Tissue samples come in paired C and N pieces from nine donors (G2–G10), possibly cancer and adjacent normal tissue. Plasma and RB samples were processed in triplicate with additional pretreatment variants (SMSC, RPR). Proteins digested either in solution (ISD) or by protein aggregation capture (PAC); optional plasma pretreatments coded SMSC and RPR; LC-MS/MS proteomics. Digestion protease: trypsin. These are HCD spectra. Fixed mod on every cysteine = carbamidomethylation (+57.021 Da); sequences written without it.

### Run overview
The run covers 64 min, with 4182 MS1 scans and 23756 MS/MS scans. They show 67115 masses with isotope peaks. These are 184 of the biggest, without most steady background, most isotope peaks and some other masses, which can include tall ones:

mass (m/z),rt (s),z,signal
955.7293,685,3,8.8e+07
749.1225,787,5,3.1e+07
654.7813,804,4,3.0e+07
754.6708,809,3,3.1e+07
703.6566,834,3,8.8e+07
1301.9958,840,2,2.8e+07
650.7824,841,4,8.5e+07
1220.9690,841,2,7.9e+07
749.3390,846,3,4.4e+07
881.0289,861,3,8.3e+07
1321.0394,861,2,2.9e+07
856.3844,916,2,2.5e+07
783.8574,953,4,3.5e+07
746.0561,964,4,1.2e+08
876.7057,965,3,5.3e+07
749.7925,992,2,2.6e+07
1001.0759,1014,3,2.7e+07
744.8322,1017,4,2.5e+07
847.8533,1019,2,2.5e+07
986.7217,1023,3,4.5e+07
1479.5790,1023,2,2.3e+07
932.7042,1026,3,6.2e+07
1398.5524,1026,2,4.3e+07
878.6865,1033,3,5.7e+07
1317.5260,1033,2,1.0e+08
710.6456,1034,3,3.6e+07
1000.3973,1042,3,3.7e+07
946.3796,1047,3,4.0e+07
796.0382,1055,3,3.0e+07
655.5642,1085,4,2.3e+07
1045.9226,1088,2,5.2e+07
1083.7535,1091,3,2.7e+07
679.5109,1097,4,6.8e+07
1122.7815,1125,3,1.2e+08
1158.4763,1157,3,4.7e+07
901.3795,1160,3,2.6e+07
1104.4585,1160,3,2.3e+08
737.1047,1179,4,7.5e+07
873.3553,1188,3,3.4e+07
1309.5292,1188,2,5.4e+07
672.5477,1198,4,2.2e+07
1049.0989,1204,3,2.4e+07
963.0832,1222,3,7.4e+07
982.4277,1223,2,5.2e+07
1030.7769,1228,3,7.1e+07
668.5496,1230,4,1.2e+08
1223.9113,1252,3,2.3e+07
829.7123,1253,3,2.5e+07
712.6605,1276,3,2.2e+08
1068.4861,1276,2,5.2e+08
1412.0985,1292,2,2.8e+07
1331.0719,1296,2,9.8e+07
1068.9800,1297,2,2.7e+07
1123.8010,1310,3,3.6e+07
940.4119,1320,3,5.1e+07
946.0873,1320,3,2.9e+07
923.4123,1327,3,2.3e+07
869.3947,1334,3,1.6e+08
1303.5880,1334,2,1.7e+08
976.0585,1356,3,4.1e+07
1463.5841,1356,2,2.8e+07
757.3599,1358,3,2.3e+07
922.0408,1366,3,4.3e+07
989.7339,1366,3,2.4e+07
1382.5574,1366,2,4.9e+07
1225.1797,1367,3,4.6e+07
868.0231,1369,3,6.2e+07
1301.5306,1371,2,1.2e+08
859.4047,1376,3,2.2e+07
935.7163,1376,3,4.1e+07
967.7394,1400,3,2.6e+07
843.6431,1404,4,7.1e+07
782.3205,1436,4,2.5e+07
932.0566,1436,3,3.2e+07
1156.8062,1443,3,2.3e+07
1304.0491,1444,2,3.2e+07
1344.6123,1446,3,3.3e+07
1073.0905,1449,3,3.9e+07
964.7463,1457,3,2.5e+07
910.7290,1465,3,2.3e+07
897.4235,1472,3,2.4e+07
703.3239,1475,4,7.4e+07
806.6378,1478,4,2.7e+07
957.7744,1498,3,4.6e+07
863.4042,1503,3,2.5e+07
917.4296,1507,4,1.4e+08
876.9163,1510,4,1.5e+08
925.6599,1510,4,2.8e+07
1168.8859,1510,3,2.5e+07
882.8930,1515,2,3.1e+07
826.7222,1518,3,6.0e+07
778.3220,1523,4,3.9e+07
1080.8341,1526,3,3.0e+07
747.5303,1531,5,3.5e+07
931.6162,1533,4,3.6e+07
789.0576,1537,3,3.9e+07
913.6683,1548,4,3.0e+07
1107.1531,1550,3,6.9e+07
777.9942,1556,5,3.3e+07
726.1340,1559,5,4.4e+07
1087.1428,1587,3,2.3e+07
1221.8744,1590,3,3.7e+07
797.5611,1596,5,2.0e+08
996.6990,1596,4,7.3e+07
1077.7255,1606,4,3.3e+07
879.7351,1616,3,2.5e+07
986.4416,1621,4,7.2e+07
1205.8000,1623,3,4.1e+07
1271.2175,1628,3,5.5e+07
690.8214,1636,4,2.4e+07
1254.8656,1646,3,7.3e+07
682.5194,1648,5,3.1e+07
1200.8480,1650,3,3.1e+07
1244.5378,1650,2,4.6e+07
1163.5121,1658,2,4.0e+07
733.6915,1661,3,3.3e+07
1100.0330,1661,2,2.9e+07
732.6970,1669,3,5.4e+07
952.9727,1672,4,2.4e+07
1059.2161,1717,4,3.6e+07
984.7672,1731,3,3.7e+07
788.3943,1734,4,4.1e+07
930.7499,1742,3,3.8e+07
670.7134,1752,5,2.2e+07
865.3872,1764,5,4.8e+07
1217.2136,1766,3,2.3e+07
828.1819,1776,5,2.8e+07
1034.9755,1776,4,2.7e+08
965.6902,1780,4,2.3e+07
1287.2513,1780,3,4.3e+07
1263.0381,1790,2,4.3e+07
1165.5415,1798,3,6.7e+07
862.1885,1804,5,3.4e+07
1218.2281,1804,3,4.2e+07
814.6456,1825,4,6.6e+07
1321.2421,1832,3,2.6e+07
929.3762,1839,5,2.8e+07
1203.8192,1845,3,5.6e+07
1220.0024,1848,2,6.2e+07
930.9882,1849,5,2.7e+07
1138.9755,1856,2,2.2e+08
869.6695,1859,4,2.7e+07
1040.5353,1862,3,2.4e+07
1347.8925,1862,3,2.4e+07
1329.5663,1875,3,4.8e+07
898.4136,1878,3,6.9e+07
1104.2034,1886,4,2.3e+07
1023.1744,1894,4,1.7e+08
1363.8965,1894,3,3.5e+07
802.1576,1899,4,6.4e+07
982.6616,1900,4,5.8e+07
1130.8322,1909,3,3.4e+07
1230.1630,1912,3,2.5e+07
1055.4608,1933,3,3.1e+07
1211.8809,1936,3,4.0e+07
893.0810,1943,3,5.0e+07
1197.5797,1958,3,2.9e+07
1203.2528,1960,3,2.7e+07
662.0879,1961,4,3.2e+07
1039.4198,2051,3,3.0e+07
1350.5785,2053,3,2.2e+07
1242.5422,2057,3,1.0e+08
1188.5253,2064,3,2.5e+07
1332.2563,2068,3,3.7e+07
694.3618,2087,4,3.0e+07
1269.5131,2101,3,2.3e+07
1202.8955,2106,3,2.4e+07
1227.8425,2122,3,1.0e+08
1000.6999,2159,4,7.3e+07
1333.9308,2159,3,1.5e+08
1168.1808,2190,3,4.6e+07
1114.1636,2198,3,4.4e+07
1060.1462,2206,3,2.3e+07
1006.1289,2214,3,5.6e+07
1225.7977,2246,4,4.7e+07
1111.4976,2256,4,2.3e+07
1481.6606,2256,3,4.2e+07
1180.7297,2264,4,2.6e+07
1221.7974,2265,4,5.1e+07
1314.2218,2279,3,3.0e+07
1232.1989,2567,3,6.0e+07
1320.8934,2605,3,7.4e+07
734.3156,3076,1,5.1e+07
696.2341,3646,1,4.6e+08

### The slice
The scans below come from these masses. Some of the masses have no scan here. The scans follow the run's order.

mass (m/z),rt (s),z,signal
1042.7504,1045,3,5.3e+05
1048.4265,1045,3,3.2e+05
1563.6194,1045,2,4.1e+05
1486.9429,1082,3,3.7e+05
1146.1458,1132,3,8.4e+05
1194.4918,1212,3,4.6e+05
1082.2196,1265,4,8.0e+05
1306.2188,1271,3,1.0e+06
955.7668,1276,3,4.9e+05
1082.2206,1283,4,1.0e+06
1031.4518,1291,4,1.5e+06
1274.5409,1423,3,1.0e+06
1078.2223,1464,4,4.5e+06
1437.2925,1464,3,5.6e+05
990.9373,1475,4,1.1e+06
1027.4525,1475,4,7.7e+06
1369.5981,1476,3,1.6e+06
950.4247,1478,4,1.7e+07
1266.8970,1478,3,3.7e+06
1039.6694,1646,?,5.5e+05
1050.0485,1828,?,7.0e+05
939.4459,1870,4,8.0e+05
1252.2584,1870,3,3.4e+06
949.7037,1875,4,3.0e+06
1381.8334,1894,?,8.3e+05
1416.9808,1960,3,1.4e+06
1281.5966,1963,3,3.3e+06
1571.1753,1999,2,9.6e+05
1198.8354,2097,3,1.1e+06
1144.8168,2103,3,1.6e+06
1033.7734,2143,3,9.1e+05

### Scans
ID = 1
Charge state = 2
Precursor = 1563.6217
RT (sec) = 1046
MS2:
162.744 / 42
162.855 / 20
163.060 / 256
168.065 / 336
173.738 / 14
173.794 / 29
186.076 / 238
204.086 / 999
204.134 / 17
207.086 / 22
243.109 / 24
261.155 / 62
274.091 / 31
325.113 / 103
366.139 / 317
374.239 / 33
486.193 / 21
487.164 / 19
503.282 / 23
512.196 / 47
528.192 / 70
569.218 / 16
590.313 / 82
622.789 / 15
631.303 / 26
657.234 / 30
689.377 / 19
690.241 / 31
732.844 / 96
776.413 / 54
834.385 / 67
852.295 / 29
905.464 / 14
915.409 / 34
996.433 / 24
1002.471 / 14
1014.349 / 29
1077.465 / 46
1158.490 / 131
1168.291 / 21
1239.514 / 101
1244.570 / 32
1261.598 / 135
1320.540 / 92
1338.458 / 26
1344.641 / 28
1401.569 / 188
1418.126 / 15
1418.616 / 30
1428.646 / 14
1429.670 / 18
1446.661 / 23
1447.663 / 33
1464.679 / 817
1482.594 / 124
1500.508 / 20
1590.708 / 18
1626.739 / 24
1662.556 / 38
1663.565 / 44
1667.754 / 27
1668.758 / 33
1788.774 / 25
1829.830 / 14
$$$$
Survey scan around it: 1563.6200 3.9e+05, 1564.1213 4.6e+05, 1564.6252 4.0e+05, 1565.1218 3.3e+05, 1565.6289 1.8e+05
Sequence: NQNESVSEIGGK plus an N-glycan near 1865 Da; its composition is open
How sure: fairly high
Runners-up: -
Fragment matches: 204.086 HexNAc oxonium; 1464.679 Y1; 168.065 HexNAc-2H2O oxonium; 366.139 HexHexNAc oxonium; 186.076 HexNAc-H2O oxonium; 1261.598 Y0; 732.844 Y1²⁺; 590.313 y6; 528.192 Hex2HexNAc oxonium; 834.385 Y2²⁺; 261.155 y3; 776.413 y8; 1077.465 Y5²⁺; 915.409 Y3²⁺; 1668.758 Y2 isotope; 374.239 y4; 1667.754 Y2; 631.303 Y0²⁺; 996.433 Y4²⁺; 243.109 b2; 503.282 y5; 486.193 b4; 689.377 y7; 204.134 y2; 1002.471 y10-NH3

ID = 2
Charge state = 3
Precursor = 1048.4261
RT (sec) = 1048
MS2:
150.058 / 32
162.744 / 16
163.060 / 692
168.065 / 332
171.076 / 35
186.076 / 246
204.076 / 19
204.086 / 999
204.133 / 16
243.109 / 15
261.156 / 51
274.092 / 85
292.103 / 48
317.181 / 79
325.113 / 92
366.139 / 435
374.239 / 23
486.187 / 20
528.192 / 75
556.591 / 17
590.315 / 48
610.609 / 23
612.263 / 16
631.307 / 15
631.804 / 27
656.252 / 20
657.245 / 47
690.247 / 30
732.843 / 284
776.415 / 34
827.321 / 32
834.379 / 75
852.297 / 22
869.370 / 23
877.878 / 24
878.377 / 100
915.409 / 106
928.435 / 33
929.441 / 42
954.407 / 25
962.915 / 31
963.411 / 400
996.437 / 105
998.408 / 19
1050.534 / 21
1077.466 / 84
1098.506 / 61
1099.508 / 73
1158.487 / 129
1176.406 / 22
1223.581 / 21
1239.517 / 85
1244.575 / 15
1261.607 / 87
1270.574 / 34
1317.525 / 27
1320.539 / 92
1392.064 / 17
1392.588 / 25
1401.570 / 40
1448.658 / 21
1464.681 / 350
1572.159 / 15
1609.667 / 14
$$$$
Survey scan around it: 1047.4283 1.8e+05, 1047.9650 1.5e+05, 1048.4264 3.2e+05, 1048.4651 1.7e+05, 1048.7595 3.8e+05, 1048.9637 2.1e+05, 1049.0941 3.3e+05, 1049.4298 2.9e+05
Sequence: NQNESVSEIGGK plus an N-glycan near 1882 Da; its composition is open
How sure: fairly high
Runners-up: -
Fragment matches: 204.086 HexNAc oxonium; 366.139 HexHexNAc oxonium; 1464.681 Y1; 168.065 HexNAc-2H2O oxonium; 732.843 Y1²⁺; 186.076 HexNAc-H2O oxonium; 915.409 Y3²⁺; 996.437 Y4²⁺; 1261.607 Y0; 274.092 NeuAc-H2O oxonium; 1077.466 Y5²⁺; 528.192 Hex2HexNAc oxonium; 834.379 Y2²⁺; 261.156 y3; 590.315 y6; 292.103 NeuAc oxonium; 776.415 y8; 374.239 y4; 610.609 Y3³⁺; 556.591 Y2³⁺; 204.133 y2; 243.109 b2; 631.307 Y0²⁺

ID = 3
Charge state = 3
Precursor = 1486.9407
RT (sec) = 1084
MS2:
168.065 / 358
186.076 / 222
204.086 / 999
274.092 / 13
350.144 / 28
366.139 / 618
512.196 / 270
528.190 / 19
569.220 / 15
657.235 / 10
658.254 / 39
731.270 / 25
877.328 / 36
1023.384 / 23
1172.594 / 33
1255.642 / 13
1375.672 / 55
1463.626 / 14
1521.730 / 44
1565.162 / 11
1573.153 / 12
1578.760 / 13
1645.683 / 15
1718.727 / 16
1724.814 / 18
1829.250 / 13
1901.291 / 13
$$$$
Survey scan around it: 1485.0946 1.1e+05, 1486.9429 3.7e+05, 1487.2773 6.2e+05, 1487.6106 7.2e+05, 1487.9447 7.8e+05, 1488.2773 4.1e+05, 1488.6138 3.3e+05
Sequence: no confident match

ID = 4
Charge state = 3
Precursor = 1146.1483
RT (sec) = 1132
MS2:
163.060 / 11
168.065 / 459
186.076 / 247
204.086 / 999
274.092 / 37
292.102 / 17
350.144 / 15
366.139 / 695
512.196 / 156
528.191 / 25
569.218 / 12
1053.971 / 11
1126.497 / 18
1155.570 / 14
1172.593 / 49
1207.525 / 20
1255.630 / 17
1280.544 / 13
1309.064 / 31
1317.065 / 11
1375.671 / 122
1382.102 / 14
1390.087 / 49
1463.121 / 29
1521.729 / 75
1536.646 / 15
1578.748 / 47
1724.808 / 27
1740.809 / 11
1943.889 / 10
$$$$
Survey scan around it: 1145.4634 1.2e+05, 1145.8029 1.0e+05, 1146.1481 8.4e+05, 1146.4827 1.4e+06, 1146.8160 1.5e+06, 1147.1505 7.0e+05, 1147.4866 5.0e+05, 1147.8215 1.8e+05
Sequence: unidentified

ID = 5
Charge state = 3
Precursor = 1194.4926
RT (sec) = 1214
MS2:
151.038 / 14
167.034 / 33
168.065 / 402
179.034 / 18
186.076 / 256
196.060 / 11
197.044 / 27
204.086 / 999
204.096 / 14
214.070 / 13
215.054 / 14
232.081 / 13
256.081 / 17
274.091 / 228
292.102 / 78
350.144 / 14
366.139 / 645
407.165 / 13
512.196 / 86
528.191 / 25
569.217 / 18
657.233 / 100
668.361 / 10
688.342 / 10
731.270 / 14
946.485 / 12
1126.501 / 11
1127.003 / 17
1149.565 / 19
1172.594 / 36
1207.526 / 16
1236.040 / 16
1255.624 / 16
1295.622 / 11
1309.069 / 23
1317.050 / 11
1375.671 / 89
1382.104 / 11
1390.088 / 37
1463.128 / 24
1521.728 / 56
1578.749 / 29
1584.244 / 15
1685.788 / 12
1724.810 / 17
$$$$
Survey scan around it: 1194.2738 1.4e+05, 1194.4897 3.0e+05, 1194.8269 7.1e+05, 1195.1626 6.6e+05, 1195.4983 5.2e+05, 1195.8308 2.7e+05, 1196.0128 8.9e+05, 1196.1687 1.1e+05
Sequence: no reliable match

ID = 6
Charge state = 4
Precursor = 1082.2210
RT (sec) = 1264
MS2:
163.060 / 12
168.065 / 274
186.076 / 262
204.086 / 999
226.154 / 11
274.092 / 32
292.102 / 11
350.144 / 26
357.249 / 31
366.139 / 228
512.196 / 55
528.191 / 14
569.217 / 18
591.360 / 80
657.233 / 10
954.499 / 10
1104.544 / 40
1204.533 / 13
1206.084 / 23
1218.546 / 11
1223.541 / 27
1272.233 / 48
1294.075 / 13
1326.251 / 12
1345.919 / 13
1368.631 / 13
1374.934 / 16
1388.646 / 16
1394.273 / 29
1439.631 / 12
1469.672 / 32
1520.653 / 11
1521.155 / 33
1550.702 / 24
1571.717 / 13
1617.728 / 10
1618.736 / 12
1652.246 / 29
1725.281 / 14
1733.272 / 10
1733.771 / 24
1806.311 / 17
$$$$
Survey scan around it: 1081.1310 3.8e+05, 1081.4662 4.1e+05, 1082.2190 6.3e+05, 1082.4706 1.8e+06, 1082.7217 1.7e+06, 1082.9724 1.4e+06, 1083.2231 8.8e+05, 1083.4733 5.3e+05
Sequence: unknown

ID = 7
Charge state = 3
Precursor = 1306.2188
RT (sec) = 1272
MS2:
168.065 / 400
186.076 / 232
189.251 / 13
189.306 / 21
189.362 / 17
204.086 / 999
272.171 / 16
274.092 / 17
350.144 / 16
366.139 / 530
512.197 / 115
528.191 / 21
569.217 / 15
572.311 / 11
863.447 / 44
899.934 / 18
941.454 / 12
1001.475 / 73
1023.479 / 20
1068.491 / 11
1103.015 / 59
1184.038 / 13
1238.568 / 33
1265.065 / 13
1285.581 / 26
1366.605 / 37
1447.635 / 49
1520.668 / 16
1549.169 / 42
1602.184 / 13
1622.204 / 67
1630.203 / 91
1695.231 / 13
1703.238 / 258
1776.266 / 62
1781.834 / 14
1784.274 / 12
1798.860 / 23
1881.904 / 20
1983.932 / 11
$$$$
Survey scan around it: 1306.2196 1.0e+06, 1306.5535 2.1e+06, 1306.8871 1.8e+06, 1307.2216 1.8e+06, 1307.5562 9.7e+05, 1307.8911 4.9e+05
Sequence: AIYNVSQCPGHQATPR with an N-glycan of about 2118 Da, composition not settled
How sure: fairly high
Runners-up: -
Fragment matches: 204.086 HexNAc oxonium; 366.139 HexHexNAc oxonium; 168.065 HexNAc-2H2O oxonium; 186.076 HexNAc-H2O oxonium; 512.197 HexHexNAcFuc oxonium; 1001.475 Y1²⁺; 1103.015 Y2²⁺; 863.447 y8; 1238.568 y11; 1798.860 Y0; 528.191 Hex2HexNAc oxonium; 1023.479 y9; 899.934 Y0²⁺; 272.171 y2; 1265.065 Y4²⁺; 1184.038 Y3²⁺; 572.311 y5

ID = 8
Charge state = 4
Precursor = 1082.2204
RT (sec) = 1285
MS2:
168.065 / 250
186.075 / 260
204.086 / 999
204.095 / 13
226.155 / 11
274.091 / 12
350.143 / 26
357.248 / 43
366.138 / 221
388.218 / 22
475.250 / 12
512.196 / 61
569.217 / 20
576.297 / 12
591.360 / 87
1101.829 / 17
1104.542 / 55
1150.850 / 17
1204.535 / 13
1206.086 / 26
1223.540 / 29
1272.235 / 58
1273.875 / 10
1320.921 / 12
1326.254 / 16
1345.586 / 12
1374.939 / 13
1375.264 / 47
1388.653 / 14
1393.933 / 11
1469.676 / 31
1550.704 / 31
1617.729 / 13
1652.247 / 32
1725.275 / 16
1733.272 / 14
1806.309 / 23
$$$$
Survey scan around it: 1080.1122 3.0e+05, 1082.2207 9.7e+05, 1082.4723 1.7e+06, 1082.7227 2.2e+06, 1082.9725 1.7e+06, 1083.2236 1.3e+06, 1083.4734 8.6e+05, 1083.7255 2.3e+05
Sequence: unidentified

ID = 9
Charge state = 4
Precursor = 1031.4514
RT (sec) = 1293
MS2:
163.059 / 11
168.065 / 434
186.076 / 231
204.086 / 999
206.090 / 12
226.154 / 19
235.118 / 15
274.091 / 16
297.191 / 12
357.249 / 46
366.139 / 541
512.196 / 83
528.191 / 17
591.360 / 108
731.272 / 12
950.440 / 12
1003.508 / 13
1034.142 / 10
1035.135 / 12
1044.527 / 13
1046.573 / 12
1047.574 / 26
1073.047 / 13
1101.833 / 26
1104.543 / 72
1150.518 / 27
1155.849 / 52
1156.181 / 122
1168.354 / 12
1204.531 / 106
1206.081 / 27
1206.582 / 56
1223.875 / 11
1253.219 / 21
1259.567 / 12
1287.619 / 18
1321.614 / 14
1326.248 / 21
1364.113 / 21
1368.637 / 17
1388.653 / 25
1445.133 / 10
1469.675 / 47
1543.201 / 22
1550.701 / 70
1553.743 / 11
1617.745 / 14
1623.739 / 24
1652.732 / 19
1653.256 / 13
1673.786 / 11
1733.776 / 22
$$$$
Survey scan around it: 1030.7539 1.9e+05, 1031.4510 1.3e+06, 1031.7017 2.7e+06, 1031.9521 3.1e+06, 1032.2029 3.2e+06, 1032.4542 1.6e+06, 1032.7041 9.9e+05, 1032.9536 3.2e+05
Sequence: no reliable match

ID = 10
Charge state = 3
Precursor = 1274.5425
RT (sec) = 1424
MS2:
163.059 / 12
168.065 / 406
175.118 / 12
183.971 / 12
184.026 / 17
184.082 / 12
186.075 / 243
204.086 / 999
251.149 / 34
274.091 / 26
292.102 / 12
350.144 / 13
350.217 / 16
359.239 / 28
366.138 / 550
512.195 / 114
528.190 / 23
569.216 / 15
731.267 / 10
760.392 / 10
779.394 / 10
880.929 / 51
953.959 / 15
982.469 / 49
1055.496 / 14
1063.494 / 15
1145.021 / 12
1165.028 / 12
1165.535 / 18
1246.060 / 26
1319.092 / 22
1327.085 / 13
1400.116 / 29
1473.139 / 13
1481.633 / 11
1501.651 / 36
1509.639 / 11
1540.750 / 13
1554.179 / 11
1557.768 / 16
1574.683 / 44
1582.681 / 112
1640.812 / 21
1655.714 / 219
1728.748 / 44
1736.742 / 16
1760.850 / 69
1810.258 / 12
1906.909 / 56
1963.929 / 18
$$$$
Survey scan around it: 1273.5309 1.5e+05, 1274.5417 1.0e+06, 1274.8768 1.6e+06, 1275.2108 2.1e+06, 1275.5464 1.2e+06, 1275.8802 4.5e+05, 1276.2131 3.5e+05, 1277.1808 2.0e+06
Sequence: LHVGNYN(+2262.81)GTAGDALR picked at isotope +1
How sure: fairly high
Runners-up: -
Fragment matches: 204.086 HexNAc oxonium; 366.138 HexHexNAc oxonium; 168.065 HexNAc-2H2O oxonium; 186.075 HexNAc-H2O oxonium; 512.195 HexHexNAcFuc oxonium; 1760.850 Y1; 1906.909 Y1+Fuc; 880.929 Y1²⁺; 982.469 Y2²⁺; 251.149 b2; 359.239 y3; 274.091 NeuAc-H2O oxonium; 528.190 Hex2HexNAc oxonium; 1963.929 Y2; 350.217 b3; 1557.768 Y0; 953.959 Y1+Fuc²⁺; 1063.494 Y3²⁺; 1055.496 Y2+Fuc²⁺; 292.102 NeuAc oxonium; 175.118 y1; 760.392 y8; 779.394 Y0²⁺

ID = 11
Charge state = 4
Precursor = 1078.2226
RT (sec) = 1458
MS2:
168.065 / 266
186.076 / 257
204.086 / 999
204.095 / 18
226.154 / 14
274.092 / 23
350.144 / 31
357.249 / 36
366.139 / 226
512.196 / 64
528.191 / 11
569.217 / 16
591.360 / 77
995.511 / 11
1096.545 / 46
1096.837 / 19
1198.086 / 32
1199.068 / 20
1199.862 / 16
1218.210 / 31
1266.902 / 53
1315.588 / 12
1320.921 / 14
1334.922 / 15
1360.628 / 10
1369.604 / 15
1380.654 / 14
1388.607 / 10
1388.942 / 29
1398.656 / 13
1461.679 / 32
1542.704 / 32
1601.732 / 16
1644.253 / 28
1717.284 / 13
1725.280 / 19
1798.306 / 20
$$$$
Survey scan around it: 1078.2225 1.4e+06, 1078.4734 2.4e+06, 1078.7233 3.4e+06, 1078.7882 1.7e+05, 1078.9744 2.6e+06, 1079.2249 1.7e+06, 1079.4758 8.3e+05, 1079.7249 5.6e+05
Sequence: unassigned

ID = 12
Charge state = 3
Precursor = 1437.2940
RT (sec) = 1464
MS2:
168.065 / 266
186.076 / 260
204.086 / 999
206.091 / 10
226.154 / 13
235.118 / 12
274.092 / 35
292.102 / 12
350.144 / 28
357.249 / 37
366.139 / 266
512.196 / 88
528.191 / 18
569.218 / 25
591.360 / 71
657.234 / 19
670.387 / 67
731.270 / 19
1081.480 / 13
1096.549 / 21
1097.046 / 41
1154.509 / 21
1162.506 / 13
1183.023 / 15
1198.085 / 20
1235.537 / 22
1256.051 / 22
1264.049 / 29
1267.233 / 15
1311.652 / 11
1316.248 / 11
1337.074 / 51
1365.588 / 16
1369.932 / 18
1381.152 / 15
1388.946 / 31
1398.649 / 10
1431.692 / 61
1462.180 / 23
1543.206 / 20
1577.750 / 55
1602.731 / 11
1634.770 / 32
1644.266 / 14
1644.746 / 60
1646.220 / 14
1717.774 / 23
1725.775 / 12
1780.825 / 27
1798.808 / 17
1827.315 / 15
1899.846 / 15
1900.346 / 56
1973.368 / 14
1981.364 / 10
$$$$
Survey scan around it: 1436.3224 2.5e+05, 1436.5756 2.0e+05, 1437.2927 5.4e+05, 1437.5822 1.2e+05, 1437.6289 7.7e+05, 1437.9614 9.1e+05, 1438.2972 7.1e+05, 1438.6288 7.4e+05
Sequence: unassigned

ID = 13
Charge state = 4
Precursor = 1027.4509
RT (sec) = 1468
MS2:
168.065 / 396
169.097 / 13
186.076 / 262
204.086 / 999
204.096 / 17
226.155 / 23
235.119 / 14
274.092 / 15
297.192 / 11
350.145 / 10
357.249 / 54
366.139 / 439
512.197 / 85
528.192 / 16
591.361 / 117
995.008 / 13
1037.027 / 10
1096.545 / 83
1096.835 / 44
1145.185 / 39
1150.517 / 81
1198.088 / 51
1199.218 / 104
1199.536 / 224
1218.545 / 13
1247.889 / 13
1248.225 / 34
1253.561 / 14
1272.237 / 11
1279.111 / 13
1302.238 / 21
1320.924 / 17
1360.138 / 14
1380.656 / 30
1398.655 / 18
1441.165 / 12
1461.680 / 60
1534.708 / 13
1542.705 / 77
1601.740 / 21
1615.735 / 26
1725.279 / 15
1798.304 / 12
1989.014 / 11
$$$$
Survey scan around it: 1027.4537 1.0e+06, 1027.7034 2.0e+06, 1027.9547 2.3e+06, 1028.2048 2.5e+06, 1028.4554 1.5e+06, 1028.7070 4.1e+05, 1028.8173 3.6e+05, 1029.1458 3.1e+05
Sequence: APKPVEMVENSTDPHPIK, glycosylated (about 2118 Da of glycan, composition uncertain)
How sure: fairly high
Runners-up: -
Fragment matches: 204.086 HexNAc oxonium; 366.139 HexHexNAc oxonium; 168.065 HexNAc-2H2O oxonium; 186.076 HexNAc-H2O oxonium; 591.361 y5; 512.197 HexHexNAcFuc oxonium; 1096.545 Y1²⁺; 357.249 y3; 1198.088 Y2²⁺; 1380.656 b13-H2O; 1615.735 b15-NH3; 226.155 internal PK; 1398.655 b13; 528.192 Hex2HexNAc oxonium; 1360.138 Y4²⁺; 235.119 internal PH; 1279.111 Y3²⁺; 995.008 Y0²⁺; 169.097 b2; 1441.165 Y5²⁺; 1989.014 Y0; 297.192 b3; 350.145 internal DPH

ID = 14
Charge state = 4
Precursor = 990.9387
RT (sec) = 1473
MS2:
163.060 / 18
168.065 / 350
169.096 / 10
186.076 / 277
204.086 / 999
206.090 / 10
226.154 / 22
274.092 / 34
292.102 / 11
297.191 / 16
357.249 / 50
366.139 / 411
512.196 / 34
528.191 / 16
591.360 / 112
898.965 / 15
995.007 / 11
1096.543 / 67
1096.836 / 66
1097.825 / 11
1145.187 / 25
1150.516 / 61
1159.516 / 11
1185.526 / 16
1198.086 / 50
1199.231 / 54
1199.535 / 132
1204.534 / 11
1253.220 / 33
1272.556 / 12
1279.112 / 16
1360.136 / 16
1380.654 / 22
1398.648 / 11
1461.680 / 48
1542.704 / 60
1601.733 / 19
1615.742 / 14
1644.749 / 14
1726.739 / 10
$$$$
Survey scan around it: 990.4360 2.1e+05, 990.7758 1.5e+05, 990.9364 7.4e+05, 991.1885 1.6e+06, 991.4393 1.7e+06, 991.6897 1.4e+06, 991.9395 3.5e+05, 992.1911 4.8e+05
Sequence: APKPVEMVENSTDPHPIK with an N-glycan of about 1972 Da, composition not settled
How sure: fairly high
Runners-up: -
Fragment matches: 204.086 HexNAc oxonium; 366.139 HexHexNAc oxonium; 168.065 HexNAc-2H2O oxonium; 186.076 HexNAc-H2O oxonium; 591.360 y5; 1096.543 Y1²⁺; 357.249 y3; 1198.086 Y2²⁺; 512.196 HexHexNAcFuc oxonium; 1380.654 b13-H2O; 226.154 internal PK; 297.191 b3; 1360.136 Y4²⁺; 1279.112 Y3²⁺; 528.191 Hex2HexNAc oxonium; 1615.742 b15-NH3; 1398.648 b13; 995.007 Y0²⁺; 169.096 b2

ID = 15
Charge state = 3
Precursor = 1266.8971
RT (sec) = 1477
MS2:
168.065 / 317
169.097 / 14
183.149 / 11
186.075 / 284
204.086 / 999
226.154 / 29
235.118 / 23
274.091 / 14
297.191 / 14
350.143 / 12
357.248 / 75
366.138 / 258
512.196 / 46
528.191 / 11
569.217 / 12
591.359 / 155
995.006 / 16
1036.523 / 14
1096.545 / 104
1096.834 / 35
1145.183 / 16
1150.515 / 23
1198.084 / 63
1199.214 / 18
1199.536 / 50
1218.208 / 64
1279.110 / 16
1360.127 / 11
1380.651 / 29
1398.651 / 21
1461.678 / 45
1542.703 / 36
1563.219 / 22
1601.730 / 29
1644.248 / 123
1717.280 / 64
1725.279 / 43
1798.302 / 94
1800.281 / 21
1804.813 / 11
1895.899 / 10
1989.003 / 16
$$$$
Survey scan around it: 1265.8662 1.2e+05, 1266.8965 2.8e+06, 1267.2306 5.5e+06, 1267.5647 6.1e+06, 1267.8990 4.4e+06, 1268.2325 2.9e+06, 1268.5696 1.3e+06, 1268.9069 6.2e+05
Sequence: APKPVEMVEN(+1809.67)STDPHPIK
How sure: fairly high
Runners-up: -
Fragment matches: 204.086 HexNAc oxonium; 168.065 HexNAc-2H2O oxonium; 186.075 HexNAc-H2O oxonium; 366.138 HexHexNAc oxonium; 591.359 y5; 1096.545 Y1²⁺; 357.248 y3; 1198.084 Y2²⁺; 512.196 HexHexNAcFuc oxonium; 226.154 internal PK; 1380.651 b13-H2O; 235.118 internal PH; 1398.651 b13; 995.006 Y0²⁺; 1279.110 Y3²⁺; 1989.003 Y0; 169.097 b2; 297.191 b3; 350.143 internal DPH; 1360.127 Y4²⁺; 528.191 Hex2HexNAc oxonium

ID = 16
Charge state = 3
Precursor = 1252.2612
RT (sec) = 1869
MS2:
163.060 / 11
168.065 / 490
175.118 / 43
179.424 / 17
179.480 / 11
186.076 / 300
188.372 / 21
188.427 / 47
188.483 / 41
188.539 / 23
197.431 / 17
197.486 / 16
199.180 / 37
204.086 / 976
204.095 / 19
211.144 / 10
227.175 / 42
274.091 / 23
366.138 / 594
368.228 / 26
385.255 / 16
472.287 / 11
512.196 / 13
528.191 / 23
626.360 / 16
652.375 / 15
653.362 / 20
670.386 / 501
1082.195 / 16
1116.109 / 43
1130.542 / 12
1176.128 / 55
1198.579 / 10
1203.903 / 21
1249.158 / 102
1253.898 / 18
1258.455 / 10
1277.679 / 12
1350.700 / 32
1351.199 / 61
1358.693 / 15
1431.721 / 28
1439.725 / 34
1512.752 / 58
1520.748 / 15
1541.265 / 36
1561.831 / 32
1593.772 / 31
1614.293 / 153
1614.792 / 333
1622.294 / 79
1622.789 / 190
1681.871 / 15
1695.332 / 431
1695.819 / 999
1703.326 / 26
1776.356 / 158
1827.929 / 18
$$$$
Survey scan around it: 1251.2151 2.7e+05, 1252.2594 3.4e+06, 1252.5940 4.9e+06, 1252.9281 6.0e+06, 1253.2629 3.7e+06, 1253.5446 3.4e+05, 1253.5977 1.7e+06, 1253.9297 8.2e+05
Sequence: IIVPLNNREN(+1606.59)ISDPTSPLR
How sure: fairly high
Runners-up: -
Fragment matches: 204.086 HexNAc oxonium; 366.138 HexHexNAc oxonium; 670.386 y6; 168.065 HexNAc-2H2O oxonium; 186.076 HexNAc-H2O oxonium; 1249.158 Y1+Fuc²⁺; 1351.199 Y2+Fuc²⁺ isotope; 1176.128 Y1²⁺; 175.118 y1; 227.175 b2; 199.180 a2; 1439.725 Y4²⁺; 1350.700 Y2+Fuc²⁺; 368.228 y3-NH3; 528.191 Hex2HexNAc oxonium; 653.362 y6-NH3; 385.255 y3; 1358.693 Y3²⁺; 1520.748 Y5²⁺; 652.375 y6-H2O; 512.196 HexHexNAcFuc oxonium; 1277.679 Y2²⁺; 472.287 y4; 211.144 internal PL

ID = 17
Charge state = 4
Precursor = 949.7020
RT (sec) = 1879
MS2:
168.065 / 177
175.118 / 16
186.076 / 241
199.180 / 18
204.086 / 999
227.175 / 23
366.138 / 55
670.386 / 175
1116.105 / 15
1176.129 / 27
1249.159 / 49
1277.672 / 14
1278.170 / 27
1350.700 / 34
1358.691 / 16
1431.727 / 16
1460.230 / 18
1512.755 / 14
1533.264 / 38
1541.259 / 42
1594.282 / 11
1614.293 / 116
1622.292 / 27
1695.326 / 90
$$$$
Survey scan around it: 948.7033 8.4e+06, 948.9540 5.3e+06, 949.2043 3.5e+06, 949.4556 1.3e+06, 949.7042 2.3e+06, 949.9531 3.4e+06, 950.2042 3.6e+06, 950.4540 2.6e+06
Sequence: unidentified

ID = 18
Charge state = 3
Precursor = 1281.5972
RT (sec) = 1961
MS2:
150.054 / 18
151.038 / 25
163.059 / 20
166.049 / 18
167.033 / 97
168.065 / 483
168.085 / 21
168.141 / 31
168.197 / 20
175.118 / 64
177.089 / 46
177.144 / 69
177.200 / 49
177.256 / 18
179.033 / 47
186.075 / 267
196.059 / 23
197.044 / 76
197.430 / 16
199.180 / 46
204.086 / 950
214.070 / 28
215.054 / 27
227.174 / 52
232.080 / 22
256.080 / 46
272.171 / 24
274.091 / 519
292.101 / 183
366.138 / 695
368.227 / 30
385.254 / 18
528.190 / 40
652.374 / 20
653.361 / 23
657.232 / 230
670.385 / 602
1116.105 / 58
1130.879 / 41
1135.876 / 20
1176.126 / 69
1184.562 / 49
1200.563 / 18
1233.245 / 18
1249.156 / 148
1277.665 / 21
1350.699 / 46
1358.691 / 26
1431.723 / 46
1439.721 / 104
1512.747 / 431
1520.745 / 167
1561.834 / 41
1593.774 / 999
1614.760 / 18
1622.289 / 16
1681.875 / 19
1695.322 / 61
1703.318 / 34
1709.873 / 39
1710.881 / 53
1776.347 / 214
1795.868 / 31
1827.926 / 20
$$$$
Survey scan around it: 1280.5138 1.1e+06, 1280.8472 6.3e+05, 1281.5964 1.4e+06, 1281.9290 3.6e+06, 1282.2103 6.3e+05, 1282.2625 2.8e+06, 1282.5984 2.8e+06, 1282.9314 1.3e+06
Sequence: IIVPLNNREN(+1694.60)ISDPTSPLR
How sure: fairly high
Runners-up: -
Fragment matches: 204.086 HexNAc oxonium; 366.138 HexHexNAc oxonium; 670.385 y6; 274.091 NeuAc-H2O oxonium; 168.065 HexNAc-2H2O oxonium; 186.075 HexNAc-H2O oxonium; 657.232 HexHexNAcNeuAc oxonium; 292.101 NeuAc oxonium; 1520.745 Y5²⁺; 1249.156 Y1+Fuc²⁺; 1439.721 Y4²⁺; 1176.126 Y1²⁺; 175.118 y1; 227.174 b2; 199.180 a2; 1350.699 Y2+Fuc²⁺; 528.190 Hex2HexNAc oxonium; 368.227 y3-NH3; 1358.691 Y3²⁺; 653.361 y6-NH3; 1277.665 Y2²⁺; 652.374 y6-H2O; 385.254 y3

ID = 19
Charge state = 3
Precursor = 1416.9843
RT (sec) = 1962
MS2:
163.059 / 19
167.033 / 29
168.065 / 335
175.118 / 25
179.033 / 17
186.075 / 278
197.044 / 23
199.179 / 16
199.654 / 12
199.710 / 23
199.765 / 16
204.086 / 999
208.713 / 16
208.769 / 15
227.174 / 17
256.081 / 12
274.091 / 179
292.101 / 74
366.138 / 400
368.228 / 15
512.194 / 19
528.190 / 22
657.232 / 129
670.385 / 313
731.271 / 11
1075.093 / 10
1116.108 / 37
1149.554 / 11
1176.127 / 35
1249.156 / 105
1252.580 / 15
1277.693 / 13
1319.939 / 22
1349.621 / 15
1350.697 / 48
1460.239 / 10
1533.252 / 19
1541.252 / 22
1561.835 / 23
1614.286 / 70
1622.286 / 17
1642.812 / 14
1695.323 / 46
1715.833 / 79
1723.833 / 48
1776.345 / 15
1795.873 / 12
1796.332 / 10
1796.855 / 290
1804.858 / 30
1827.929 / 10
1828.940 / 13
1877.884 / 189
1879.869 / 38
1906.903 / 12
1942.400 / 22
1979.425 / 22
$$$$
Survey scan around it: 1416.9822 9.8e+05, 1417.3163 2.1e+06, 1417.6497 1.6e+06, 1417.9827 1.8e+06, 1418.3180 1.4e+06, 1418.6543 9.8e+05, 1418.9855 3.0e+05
Sequence: none found

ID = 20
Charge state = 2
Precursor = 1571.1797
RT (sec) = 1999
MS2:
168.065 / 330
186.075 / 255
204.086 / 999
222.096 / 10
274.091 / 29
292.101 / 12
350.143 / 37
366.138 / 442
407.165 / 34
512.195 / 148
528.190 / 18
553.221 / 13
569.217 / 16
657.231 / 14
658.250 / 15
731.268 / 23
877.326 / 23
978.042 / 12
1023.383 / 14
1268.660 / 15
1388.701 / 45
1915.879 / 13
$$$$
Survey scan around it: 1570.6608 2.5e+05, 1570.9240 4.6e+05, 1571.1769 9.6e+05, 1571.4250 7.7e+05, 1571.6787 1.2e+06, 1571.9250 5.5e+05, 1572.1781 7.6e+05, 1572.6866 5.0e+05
Sequence: no peptide assigned

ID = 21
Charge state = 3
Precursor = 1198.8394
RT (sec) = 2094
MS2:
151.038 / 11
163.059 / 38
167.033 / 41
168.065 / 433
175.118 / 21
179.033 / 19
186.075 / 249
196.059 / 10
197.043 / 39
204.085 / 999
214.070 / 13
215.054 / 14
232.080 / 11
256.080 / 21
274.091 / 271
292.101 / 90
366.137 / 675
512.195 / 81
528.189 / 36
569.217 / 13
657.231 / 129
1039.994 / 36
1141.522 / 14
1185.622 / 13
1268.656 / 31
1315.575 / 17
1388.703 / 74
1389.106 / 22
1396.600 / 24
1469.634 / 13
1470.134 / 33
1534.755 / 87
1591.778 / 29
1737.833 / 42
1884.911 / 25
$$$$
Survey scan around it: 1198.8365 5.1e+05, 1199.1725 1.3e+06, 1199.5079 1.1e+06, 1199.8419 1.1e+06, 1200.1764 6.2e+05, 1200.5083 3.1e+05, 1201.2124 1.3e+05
Sequence: unidentified

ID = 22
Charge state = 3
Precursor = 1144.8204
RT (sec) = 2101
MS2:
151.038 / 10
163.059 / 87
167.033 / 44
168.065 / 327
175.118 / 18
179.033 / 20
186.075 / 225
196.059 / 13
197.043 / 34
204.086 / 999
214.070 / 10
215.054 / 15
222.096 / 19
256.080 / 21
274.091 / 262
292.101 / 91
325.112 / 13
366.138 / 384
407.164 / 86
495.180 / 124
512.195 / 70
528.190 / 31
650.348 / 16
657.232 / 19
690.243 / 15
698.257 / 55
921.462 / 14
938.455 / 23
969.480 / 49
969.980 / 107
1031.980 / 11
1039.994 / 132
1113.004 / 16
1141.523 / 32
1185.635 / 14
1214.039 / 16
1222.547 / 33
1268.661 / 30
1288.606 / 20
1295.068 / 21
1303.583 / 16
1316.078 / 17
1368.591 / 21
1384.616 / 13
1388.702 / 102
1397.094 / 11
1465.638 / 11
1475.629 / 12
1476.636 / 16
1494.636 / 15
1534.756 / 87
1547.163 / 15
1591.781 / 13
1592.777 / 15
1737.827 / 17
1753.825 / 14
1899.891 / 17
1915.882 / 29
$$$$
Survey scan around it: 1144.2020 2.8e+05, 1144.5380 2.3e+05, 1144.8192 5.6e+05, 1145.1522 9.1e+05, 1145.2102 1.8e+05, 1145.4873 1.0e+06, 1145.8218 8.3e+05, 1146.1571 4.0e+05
Sequence: no reliable match

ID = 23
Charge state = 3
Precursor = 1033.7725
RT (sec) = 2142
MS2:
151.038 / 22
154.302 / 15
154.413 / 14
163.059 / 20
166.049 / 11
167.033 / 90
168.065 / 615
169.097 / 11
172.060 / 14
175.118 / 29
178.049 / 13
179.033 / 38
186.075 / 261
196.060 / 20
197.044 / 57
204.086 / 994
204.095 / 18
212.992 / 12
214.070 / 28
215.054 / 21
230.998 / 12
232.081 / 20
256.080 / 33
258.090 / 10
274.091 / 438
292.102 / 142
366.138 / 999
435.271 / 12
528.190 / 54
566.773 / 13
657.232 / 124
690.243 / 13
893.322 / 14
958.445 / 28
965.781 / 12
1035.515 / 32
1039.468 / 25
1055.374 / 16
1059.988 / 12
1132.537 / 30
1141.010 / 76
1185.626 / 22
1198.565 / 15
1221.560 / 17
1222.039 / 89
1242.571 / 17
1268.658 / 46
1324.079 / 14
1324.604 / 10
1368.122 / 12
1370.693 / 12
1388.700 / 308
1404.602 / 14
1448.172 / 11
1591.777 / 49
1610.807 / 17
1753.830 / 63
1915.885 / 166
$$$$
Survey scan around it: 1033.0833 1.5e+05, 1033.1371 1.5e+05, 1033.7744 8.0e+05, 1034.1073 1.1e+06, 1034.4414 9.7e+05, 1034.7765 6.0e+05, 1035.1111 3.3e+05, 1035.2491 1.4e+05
Sequence: SYN(+1913.68)VTSVLFR
How sure: fairly high
Runners-up: -
Fragment matches: 366.138 HexHexNAc oxonium; 204.086 HexNAc oxonium; 168.065 HexNAc-2H2O oxonium; 274.091 NeuAc-H2O oxonium; 1388.700 Y1; 186.075 HexNAc-H2O oxonium; 1915.885 Y4; 292.102 NeuAc oxonium; 657.232 HexHexNAcNeuAc oxonium; 1753.830 Y3; 528.190 Hex2HexNAc oxonium; 1591.777 Y2; 175.118 y1; 958.445 Y4²⁺; 1039.468 Y5²⁺; 1185.626 Y0; 435.271 y3

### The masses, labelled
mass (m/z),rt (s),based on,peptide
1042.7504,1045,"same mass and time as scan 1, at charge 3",NQNESVSEIGGK carrying about 1865 Da of N-glycan of unsettled composition
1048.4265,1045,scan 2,NQNESVSEIGGK carrying about 1882 Da of N-glycan of unsettled composition
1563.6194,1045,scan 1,"NQNESVSEIGGK, glycosylated (about 1865 Da of glycan, composition uncertain)"
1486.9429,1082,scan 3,not assigned
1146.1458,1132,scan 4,not assigned
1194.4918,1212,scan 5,not assigned
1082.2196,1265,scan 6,not assigned
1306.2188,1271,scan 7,AIYNVSQCPGHQATPR plus an N-glycan near 2118 Da; its composition is open
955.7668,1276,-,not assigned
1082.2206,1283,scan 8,not assigned
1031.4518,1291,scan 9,not assigned
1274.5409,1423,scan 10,LHVGNYN(+2262.81)GTAGDALR picked at isotope +1
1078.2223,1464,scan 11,not assigned
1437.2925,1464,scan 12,not assigned
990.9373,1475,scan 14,APKPVEMVENSTDPHPIK carrying about 1972 Da of N-glycan of unsettled composition
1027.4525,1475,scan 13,"APKPVEMVENSTDPHPIK with an N-glycan of about 2118 Da, composition not settled"
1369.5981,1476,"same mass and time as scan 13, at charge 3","APKPVEMVENSTDPHPIK, glycosylated (about 2118 Da of glycan, composition uncertain)"
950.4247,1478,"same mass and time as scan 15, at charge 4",APKPVEMVEN(+1809.67)STDPHPIK
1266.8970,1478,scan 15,APKPVEMVEN(+1809.67)STDPHPIK
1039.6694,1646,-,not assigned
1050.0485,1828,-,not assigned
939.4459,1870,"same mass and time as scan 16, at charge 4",IIVPLNNREN(+1606.59)ISDPTSPLR
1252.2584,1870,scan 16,IIVPLNNREN(+1606.59)ISDPTSPLR
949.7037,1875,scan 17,not assigned
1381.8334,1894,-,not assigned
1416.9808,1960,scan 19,not assigned
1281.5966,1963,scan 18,IIVPLNNREN(+1694.60)ISDPTSPLR
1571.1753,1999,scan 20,not assigned
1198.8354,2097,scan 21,not assigned
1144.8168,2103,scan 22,not assigned
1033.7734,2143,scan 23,SYN(+1913.68)VTSVLFR